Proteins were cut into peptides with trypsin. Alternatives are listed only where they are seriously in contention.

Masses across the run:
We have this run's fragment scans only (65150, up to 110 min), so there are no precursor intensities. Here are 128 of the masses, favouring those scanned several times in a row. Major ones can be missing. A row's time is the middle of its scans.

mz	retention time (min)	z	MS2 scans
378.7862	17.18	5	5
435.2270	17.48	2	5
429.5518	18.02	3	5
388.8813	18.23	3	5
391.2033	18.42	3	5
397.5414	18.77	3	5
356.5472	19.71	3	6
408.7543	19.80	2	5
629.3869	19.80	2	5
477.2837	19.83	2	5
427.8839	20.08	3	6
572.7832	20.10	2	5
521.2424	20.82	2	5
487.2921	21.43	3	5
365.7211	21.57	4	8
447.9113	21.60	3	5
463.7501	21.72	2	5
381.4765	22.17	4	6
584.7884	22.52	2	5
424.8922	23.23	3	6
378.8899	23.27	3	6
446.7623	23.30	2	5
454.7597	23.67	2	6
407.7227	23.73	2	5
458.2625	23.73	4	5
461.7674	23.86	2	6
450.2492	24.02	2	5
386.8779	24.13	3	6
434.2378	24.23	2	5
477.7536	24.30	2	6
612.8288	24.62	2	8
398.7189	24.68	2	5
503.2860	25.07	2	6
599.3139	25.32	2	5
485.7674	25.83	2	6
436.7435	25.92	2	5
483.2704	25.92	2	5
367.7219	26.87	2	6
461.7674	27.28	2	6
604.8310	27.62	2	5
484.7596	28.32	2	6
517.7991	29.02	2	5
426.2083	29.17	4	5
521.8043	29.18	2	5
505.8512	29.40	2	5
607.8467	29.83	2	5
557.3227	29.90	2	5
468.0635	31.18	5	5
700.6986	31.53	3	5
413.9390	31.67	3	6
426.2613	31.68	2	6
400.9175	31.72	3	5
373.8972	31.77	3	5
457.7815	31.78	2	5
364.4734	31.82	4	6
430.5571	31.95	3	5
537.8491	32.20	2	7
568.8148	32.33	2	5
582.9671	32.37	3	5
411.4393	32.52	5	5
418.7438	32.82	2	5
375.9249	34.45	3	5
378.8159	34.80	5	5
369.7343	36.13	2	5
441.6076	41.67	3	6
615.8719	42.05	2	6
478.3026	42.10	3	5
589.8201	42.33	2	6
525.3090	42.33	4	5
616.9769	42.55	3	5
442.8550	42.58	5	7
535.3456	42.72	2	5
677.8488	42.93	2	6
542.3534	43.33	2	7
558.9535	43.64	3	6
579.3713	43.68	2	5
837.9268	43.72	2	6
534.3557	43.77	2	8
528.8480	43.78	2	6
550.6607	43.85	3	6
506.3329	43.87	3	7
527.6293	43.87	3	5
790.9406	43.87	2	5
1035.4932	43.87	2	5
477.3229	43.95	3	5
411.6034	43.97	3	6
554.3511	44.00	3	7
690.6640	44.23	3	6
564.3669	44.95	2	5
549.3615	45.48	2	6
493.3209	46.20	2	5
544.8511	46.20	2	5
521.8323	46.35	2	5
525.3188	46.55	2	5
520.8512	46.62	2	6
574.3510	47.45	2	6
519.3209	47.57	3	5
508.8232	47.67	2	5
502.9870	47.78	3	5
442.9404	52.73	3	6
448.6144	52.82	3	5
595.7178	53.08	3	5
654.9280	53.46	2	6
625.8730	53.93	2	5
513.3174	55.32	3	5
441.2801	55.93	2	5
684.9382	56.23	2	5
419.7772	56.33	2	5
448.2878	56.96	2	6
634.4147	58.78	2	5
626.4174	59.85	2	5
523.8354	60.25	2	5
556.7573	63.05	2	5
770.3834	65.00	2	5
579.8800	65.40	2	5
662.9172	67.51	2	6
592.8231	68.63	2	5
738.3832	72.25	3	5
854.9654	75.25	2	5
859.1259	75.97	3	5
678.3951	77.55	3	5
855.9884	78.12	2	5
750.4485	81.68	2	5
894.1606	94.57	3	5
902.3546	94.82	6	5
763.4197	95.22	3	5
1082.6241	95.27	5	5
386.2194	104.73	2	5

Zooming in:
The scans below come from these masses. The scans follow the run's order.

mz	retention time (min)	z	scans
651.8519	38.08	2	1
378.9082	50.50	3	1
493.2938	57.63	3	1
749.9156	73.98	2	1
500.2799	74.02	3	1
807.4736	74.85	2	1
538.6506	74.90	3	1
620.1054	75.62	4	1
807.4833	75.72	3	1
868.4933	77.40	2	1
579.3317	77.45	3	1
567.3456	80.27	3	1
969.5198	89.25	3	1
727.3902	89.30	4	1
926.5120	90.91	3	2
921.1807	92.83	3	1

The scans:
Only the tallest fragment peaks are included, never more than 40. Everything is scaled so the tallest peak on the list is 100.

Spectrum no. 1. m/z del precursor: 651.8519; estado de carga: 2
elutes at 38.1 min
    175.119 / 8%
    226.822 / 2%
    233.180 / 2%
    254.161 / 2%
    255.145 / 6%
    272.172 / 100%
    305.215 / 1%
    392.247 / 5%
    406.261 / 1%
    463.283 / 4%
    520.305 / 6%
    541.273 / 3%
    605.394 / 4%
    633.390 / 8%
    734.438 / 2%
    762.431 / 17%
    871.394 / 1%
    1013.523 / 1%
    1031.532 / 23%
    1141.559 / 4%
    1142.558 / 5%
Best match: (+304.21)-SAGIEPGDPR - 0.99
Peak assignments: y(1) at 175.119 | y(2) at 272.172 | y(5) at 541.273 | b(1) at 392.247 | b(2) at 463.283 | b(3) at 520.305 | b(4) at 633.390 | b(5) at 762.431 | b(8) at 1031.532 | y(2)-18 at 254.161 | y(2)-17 at 255.145 | b(8)-18 at 1013.523 | a(4) at 605.394 | a(5) at 734.438 | whole tag at 305.215

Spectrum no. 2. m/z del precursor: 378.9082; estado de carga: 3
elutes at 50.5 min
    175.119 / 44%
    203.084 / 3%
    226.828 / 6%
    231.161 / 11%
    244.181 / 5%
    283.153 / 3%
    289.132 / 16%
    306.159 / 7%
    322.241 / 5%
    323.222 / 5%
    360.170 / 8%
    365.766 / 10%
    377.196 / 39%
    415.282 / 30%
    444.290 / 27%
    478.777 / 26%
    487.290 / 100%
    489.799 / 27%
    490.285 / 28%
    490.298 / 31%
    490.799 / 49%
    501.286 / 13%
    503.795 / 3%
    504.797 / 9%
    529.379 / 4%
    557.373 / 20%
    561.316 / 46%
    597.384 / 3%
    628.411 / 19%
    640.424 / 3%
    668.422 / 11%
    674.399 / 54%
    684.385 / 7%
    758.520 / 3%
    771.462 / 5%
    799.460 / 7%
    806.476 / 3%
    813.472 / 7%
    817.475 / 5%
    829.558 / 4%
Best match: (+304.21)-RLALAMR - 0.99
Peak assignments: y(1) at 175.119 | y(2) at 306.159 | y(3) at 377.196 | y(4) at 490.285 | y(5) at 561.316 | y(6) at 674.399 | b(1)^2 at 231.161 | b(3)^2 at 323.222 | b(4) at 758.520 | b(5) at 829.558 | b(5)^2 at 415.282 | y(2)-17 at 289.132 | y(3)-17 at 360.170 | b(2)-17 at 557.373 | b(3)-17 at 628.411 | AM internal at 203.084

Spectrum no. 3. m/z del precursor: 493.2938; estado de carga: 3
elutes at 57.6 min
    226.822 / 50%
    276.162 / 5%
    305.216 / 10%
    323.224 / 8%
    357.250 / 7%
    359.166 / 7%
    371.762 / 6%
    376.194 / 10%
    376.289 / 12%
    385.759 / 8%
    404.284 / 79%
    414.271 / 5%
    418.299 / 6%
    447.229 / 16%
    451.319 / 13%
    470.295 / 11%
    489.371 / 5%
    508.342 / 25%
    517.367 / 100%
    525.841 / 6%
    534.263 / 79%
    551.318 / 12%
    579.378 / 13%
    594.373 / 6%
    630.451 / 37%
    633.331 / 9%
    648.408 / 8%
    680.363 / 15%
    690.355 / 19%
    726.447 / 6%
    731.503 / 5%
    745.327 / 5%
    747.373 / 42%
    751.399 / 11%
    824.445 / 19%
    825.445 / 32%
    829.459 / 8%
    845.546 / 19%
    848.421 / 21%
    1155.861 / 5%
Best match: (+304.21)-VILTGGVSANSR - 0.99
Peak assignments: y(3) at 376.194 | y(4) at 447.229 | y(5) at 534.263 | y(6) at 633.331 | y(7) at 690.355 | y(8) at 747.373 | y(9) at 848.421 | b(1) at 404.284 | b(2) at 517.367 | b(3) at 630.451 | b(4) at 731.503 | b(6) at 845.546 | y(3)-17 at 359.166 | a(1) at 376.289 | a(2) at 489.371 | whole tag at 305.216

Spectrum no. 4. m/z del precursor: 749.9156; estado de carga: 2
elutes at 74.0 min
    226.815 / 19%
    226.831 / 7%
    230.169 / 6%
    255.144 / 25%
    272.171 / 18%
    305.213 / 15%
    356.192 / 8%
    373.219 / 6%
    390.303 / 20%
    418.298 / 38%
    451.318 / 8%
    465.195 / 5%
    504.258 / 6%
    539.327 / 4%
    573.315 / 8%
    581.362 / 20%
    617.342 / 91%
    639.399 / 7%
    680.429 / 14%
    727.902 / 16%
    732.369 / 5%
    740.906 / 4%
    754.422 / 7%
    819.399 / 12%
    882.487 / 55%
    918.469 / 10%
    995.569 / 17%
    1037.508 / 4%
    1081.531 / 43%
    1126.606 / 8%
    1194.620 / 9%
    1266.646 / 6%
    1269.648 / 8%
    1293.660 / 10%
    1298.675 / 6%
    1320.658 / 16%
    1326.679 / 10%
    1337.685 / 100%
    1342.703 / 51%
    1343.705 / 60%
Best match: (+304.21)-IYVSDIMTPR - 0.99
Peak assignments: y(2) at 272.171 | y(3) at 373.219 | y(4) at 504.258 | y(5) at 617.342 | y(6) at 732.369 | y(7) at 819.399 | y(8) at 918.469 | y(9) at 1081.531 | b(1) at 418.298 | b(2) at 581.362 | b(3) at 680.429 | b(5) at 882.487 | b(6) at 995.569 | b(7) at 1126.606 | y(2)-17 at 255.144 | y(3)-17 at 356.192 | a(1) at 390.303 | parent-18^2 at 740.906 | YVSD internal at 465.195 | whole tag at 305.213

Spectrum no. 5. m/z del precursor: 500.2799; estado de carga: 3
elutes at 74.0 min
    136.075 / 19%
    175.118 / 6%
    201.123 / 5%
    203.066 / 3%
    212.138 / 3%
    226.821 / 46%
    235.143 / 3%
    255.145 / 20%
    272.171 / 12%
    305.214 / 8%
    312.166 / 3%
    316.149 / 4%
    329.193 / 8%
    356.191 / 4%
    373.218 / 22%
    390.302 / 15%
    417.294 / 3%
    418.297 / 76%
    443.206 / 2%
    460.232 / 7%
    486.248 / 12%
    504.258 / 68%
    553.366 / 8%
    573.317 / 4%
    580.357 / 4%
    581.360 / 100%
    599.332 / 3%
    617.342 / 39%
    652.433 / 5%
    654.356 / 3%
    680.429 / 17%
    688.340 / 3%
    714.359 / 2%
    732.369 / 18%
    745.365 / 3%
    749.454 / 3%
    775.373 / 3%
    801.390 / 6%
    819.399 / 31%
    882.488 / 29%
Same neutral mass as scan 4, at another charge and at about the same time. Shared peaks include that scan's b(3), b(5), y(2), y(3), y(4), y(5), y(6) and y(7).
Best match: (+304.21)-IYVSDIMTPR - 0.99
Peak assignments: y(1) at 175.118 | y(2) at 272.171 | y(3) at 373.218 | y(4) at 504.258 | y(5) at 617.342 | y(6) at 732.369 | y(7) at 819.399 | b(1) at 418.297 | b(2) at 581.360 | b(3) at 680.429 | b(5) at 882.488 | y(2)-17 at 255.145 | y(3)-17 at 356.191 | y(4)-18 at 486.248 | y(5)-18 at 599.332 | y(6)-18 at 714.359 | y(7)-18 at 801.390 | b(4)-18 at 749.454 | a(1) at 390.302 | a(2) at 553.366 | a(3) at 652.433 | SD internal at 203.066 | SDI internal at 316.149 | immonium Y at 136.075 | whole tag at 305.214

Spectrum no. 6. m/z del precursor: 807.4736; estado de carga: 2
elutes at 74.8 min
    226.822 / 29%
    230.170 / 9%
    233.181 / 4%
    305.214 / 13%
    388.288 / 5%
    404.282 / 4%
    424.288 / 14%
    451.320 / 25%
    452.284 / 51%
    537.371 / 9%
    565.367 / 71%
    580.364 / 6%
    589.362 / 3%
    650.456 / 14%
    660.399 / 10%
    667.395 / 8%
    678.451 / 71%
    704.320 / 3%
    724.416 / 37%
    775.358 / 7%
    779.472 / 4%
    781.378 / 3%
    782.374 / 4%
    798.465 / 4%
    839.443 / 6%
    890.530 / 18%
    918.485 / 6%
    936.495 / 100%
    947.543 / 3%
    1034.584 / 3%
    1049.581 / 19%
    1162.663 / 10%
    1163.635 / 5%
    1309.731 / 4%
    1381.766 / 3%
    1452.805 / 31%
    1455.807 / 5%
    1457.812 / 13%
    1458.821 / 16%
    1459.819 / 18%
Best match: (+304.21)-FLLPDGSEK(+304.21) - 0.99
Peak assignments: y(1) at 451.320 | y(2) at 580.364 | y(3) at 667.395 | y(4) at 724.416 | y(5) at 839.443 | y(6) at 936.495 | y(7) at 1049.581 | y(8) at 1162.663 | b(1) at 452.284 | b(2) at 565.367 | b(3) at 678.451 | b(5) at 890.530 | b(6) at 947.543 | b(7) at 1034.584 | b(8) at 1163.635 | y(6)-18 at 918.485 | a(1) at 424.288 | a(2) at 537.371 | a(3) at 650.456 | parent-18^2 at 798.465 | whole tag at 305.214

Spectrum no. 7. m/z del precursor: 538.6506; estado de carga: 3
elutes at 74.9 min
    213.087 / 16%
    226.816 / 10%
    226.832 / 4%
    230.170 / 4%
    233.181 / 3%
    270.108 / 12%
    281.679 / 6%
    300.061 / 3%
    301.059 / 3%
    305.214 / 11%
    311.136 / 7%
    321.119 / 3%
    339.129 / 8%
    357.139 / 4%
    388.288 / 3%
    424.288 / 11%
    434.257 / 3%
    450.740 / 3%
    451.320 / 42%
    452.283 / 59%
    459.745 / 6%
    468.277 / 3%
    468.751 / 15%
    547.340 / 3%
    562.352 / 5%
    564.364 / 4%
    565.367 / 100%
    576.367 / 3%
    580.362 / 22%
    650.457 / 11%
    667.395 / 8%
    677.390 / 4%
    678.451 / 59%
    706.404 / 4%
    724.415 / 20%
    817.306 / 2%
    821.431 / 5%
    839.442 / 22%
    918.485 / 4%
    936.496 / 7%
The same neutral mass as scan 6, in a different charge state and at about the same time. Recurring here: scan 6's b(2), b(3), y(1), y(2), y(3), y(4), y(5) and y(6).
Best match: (+304.21)-FLLPDGSEK(+304.21) - 0.99
Peak assignments: y(1) at 451.320 | y(2) at 580.362 | y(3) at 667.395 | y(4) at 724.415 | y(5) at 839.442 | y(6) at 936.496 | y(6)^2 at 468.751 | b(1) at 452.283 | b(2) at 565.367 | b(3) at 678.451 | y(2)-18 at 562.352 | y(2)-18^2 at 281.679 | y(4)-18 at 706.404 | y(5)-18 at 821.431 | y(6)-18 at 918.485 | y(6)-18^2 at 459.745 | a(1) at 424.288 | a(3) at 650.457 | PD internal at 213.087 | PDG internal at 270.108 | PDGS internal at 357.139 | whole tag at 305.214

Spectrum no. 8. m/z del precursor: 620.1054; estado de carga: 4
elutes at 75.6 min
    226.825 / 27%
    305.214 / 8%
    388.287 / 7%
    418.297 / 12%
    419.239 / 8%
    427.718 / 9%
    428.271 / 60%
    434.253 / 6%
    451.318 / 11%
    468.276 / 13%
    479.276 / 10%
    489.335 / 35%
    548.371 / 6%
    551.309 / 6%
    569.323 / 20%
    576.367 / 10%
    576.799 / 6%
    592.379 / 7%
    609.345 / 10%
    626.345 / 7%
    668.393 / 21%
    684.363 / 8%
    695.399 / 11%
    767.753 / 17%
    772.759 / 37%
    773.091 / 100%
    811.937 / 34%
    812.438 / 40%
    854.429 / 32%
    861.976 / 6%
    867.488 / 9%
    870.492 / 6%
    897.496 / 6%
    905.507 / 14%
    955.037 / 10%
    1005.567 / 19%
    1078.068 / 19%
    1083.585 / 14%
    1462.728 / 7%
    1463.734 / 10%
Best match: (+304.21)-YTVAQLLEREDFTK(+304.21)R - 0.90
Peak assignments: y(4)^2 at 428.271 | y(7)^3 at 419.239 | y(12)^2 at 905.507 | y(13)^2 at 955.037 | y(14)^2 at 1005.567 | b(1) at 468.276 | b(2) at 569.323 | b(3) at 668.393 | b(5) at 867.488 | b(11)^2 at 811.937 | y(8)-17^2 at 684.363 | b(2)-18 at 551.309 | whole tag at 305.214 | b(11)^2 13C at 812.438

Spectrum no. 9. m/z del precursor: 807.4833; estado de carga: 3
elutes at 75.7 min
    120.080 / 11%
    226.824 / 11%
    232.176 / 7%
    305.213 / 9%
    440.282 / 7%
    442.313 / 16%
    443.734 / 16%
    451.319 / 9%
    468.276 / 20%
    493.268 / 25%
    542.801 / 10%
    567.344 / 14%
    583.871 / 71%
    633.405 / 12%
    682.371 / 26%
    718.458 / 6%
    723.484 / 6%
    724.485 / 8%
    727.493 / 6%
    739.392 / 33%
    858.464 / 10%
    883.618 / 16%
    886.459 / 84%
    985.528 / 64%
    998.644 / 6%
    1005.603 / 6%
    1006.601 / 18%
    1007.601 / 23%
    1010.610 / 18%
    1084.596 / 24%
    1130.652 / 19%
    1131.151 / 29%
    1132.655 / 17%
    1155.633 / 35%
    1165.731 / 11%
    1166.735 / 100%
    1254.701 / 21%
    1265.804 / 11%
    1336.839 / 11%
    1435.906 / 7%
Best match: (+304.21)-YVDGFVVAVPADK(+304.21)K(+304.21) - 0.99
Peak assignments: y(1) at 451.319 | y(2) at 883.618 | y(2)^2 at 442.313 | y(3) at 998.644 | y(5) at 1166.735 | y(5)^2 at 583.871 | y(6) at 1265.804 | y(6)^2 at 633.405 | y(7) at 1336.839 | y(8) at 1435.906 | y(8)^2 at 718.458 | b(1) at 468.276 | b(2) at 567.344 | b(3) at 682.371 | b(4) at 739.392 | b(5) at 886.459 | b(6) at 985.528 | b(7) at 1084.596 | b(8) at 1155.633 | b(9) at 1254.701 | a(1) at 440.282 | a(5) at 858.464 | immonium F at 120.080 | whole tag at 305.213

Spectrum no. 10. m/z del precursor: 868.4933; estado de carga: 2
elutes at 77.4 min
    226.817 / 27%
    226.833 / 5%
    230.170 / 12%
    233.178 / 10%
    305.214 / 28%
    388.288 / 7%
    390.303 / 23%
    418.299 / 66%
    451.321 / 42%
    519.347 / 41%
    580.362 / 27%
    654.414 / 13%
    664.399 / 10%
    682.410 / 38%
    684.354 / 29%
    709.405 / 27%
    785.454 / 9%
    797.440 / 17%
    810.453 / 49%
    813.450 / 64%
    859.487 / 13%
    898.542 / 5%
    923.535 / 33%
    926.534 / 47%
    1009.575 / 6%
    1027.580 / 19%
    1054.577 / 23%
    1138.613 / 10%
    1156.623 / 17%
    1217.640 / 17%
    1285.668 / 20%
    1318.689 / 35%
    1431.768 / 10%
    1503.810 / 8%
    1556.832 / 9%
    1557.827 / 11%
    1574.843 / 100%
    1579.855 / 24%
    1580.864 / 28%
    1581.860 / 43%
Best match: (+304.21)-LTYMLTEEK(+304.21) - 0.65 / (+304.21)-LTYMITEEK(+304.21) - 0.35
Mass alone cannot separate the I and L versions.
Peak assignments, taking the likeliest candidate: y(1) at 451.321 | y(2) at 580.362 | y(3) at 709.405 | y(4) at 810.453 | y(5) at 923.535 | y(6) at 1054.577 | y(7) at 1217.640 | y(8) at 1318.689 | b(1) at 418.299 | b(2) at 519.347 | b(3) at 682.410 | b(4) at 813.450 | b(5) at 926.534 | b(6) at 1027.580 | b(7) at 1156.623 | b(8) at 1285.668 | b(3)-18 at 664.399 | b(6)-18 at 1009.575 | b(7)-18 at 1138.613 | a(1) at 390.303 | a(3) at 654.414 | a(4) at 785.454 | a(5) at 898.542 | parent-18^2 at 859.487 | whole tag at 305.214

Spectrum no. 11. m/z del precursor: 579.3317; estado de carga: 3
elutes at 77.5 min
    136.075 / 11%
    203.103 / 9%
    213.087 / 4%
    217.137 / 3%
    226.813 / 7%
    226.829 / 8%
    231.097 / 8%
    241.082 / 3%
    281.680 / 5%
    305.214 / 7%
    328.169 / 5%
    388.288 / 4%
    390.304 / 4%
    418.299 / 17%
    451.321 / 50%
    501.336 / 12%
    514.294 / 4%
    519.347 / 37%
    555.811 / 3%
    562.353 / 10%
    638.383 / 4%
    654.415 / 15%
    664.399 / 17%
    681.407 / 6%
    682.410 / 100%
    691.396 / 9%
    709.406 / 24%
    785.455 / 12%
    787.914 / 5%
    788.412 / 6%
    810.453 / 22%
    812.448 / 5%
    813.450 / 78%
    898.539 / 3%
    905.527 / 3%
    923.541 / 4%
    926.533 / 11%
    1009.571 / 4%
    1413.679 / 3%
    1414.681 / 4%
Best match: (+304.21)-LTYMLTEEK(+304.21) - 0.65 / (+304.21)-LTYMITEEK(+304.21) - 0.35
Mass alone cannot separate the I and L versions.
Peak assignments, taking the likeliest candidate: y(1) at 451.321 | y(3) at 709.406 | y(4) at 810.453 | y(5) at 923.541 | b(1) at 418.299 | b(2) at 519.347 | b(3) at 682.410 | b(4) at 813.450 | b(5) at 926.533 | y(2)-18 at 562.353 | y(2)-18^2 at 281.680 | y(3)-18 at 691.396 | y(5)-18 at 905.527 | b(2)-18 at 501.336 | b(3)-18 at 664.399 | b(6)-18 at 1009.571 | a(1) at 390.304 | a(3) at 654.415 | a(4) at 785.455 | a(5) at 898.539 | TE-28 internal at 203.103 | TE-18 internal at 213.087 | TE internal at 231.097 | immonium Y at 136.075 | whole tag at 305.214

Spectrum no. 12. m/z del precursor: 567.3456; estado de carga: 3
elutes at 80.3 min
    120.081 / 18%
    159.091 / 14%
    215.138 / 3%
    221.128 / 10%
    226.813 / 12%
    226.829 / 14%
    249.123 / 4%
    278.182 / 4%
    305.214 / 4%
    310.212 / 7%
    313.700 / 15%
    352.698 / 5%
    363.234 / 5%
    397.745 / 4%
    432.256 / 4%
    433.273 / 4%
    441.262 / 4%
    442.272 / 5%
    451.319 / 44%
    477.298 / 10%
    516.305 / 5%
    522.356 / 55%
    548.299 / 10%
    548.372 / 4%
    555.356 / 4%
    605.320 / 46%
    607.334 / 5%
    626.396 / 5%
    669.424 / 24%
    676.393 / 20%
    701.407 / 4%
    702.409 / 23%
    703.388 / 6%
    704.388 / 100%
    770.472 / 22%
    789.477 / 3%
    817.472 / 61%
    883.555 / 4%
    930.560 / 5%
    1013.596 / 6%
Best match: (+304.21)-GADGVLITFAK(+304.21) - 0.99
Peak assignments: y(1) at 451.319 | y(2) at 522.356 | y(3) at 669.424 | y(4) at 770.472 | y(5) at 883.555 | b(2) at 433.273 | b(3) at 548.299 | b(4) at 605.320 | b(5) at 704.388 | b(6) at 817.472 | b(7) at 930.560 | b(8)-18 at 1013.596 | a(5) at 676.393 | a(6) at 789.477 | IT internal at 215.138 | TF-28 internal at 221.128 | TF internal at 249.123 | immonium F at 120.081 | whole tag at 305.214

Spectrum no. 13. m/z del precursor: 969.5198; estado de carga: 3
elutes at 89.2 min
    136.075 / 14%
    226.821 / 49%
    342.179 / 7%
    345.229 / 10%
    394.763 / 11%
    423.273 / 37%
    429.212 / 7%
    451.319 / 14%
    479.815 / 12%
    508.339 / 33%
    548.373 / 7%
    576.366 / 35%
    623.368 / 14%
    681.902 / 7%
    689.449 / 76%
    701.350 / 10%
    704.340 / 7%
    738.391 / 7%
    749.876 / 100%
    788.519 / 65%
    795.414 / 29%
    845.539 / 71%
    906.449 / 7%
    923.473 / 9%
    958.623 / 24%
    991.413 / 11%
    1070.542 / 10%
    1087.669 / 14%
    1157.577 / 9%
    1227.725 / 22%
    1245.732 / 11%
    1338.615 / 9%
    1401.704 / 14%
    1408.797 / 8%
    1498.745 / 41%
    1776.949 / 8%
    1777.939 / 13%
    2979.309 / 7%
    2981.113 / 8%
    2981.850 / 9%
Best match: (+304.21)-GTLLVGLEGTYPPFSFQGDDGK(+304.21) - 0.99
Peak assignments: y(1) at 451.319 | y(2) at 508.339 | y(3) at 623.368 | y(4) at 738.391 | y(5) at 795.414 | y(6) at 923.473 | y(7) at 1070.542 | y(8) at 1157.577 | y(10) at 1401.704 | y(10)^2 at 701.350 | y(11) at 1498.745 | y(11)^2 at 749.876 | b(3) at 576.366 | b(4) at 689.449 | b(5) at 788.519 | b(6) at 845.539 | b(7) at 958.623 | b(8) at 1087.669 | b(10) at 1245.732 | b(11) at 1408.797 | y(6)-17 at 906.449 | b(10)-18 at 1227.725 | a(3) at 548.373 | PPF internal at 342.179 | PPFS internal at 429.212 | PPFSFQ internal at 704.340 | immonium Y at 136.075

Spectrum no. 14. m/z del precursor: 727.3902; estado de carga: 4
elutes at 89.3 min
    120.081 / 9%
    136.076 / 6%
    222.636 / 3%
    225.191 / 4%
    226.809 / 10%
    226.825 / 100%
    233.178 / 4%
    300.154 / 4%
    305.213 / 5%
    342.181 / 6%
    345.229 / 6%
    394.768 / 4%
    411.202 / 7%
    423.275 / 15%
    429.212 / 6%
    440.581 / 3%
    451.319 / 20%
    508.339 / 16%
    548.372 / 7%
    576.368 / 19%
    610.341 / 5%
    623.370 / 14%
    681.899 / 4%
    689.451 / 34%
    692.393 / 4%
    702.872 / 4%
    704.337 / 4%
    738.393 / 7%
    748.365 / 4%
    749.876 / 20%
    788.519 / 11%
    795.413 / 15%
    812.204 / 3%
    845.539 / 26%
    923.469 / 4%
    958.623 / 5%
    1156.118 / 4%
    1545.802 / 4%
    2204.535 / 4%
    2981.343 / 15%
The same neutral mass as scan 13, at another charge and at about the same time. Recurring here: scan 13's b(7), y(1), y(2), y(3), y(4), y(5), y(6) and y(11)^2.
Best match: (+304.21)-GTLLVGLEGTYPPFSFQGDDGK(+304.21) - 0.99
Peak assignments: y(1) at 451.319 | y(2) at 508.339 | y(3) at 623.370 | y(4) at 738.393 | y(5) at 795.413 | y(6) at 923.469 | y(11)^2 at 749.876 | b(3) at 576.368 | b(4) at 689.451 | b(5) at 788.519 | b(6) at 845.539 | b(7) at 958.623 | a(3) at 548.372 | GLE internal at 300.154 | PPF internal at 342.181 | PPFS internal at 429.212 | PPFSFQ internal at 704.337 | immonium F at 120.081 | immonium Y at 136.076 | whole tag at 305.213

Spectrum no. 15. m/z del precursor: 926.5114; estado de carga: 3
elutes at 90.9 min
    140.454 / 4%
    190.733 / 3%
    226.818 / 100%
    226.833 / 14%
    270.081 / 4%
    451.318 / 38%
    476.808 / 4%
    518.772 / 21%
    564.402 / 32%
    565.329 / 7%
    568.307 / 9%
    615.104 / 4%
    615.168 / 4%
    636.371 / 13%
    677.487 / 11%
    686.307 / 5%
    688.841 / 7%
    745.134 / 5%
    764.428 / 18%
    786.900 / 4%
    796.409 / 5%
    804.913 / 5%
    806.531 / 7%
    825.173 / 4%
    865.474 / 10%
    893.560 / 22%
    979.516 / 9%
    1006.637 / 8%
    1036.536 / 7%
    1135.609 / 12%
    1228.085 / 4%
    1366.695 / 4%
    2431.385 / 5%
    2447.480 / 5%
Best match: (+304.21)-M(+15.99)LAQTNGVDSGITYLSELIK(+304.21) - 0.99
Peak assignments: y(1) at 451.318 | y(2) at 564.402 | y(3) at 677.487 | y(4) at 806.531 | y(5) at 893.560 | y(6) at 1006.637 | b(2) at 565.329 | b(3) at 636.371 | b(4) at 764.428 | b(5) at 865.474 | b(6) at 979.516 | b(7) at 1036.536 | b(8) at 1135.609

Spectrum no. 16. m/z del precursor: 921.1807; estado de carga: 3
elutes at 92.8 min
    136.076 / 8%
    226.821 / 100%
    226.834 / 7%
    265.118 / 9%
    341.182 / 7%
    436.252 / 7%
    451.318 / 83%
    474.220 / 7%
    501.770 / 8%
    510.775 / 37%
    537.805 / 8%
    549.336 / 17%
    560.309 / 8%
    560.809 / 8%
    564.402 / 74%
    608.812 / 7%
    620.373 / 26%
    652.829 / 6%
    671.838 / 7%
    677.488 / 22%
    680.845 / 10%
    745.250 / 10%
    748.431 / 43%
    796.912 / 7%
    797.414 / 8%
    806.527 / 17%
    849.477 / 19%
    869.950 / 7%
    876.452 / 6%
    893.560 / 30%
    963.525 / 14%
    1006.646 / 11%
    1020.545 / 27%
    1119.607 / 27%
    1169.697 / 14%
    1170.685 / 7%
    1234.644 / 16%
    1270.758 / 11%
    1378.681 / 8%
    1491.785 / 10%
Against scan 15, this peptide measures about 15.99 Da lighter. Recurring here: that scan's y(1), y(2), y(3), y(4), y(5) and y(6). Shifted by that mass: that scan's b(2) to 549.336, b(3) to 620.373, b(4) to 748.431, b(5) to 849.477, b(6) to 963.525.
Best match: (+304.21)-MLAQTNGVDSGITYLSELIK(+304.21) - 0.99
Peak assignments: y(1) at 451.318 | y(2) at 564.402 | y(3) at 677.488 | y(4) at 806.527 | y(5) at 893.560 | y(6) at 1006.646 | y(7) at 1169.697 | y(8) at 1270.758 | b(1) at 436.252 | b(2) at 549.336 | b(3) at 620.373 | b(4) at 748.431 | b(5) at 849.477 | b(6) at 963.525 | b(7) at 1020.545 | b(8) at 1119.607 | b(9) at 1234.644 | b(11) at 1378.681 | b(12) at 1491.785 | TY internal at 265.118 | immonium Y at 136.076

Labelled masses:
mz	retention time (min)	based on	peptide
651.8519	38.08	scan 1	(+304.21)-SAGIEPGDPR
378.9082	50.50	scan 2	(+304.21)-RLALAMR
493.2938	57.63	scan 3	(+304.21)-VILTGGVSANSR
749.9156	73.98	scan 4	(+304.21)-IYVSDIMTPR
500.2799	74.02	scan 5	(+304.21)-IYVSDIMTPR
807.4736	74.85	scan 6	(+304.21)-FLLPDGSEK(+304.21)
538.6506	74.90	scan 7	(+304.21)-FLLPDGSEK(+304.21)
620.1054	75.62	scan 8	(+304.21)-YTVAQLLEREDFTK(+304.21)R
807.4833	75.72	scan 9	(+304.21)-YVDGFVVAVPADK(+304.21)K(+304.21)
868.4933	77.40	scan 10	(+304.21)-LTYMLTEEK(+304.21) (I or L uncertain)
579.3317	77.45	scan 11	(+304.21)-LTYMLTEEK(+304.21) (I or L uncertain)
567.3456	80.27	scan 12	(+304.21)-GADGVLITFAK(+304.21)
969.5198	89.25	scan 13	(+304.21)-GTLLVGLEGTYPPFSFQGDDGK(+304.21)
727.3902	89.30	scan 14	(+304.21)-GTLLVGLEGTYPPFSFQGDDGK(+304.21)
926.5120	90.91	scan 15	(+304.21)-M(+15.99)LAQTNGVDSGITYLSELIK(+304.21)
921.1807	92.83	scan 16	(+304.21)-MLAQTNGVDSGITYLSELIK(+304.21)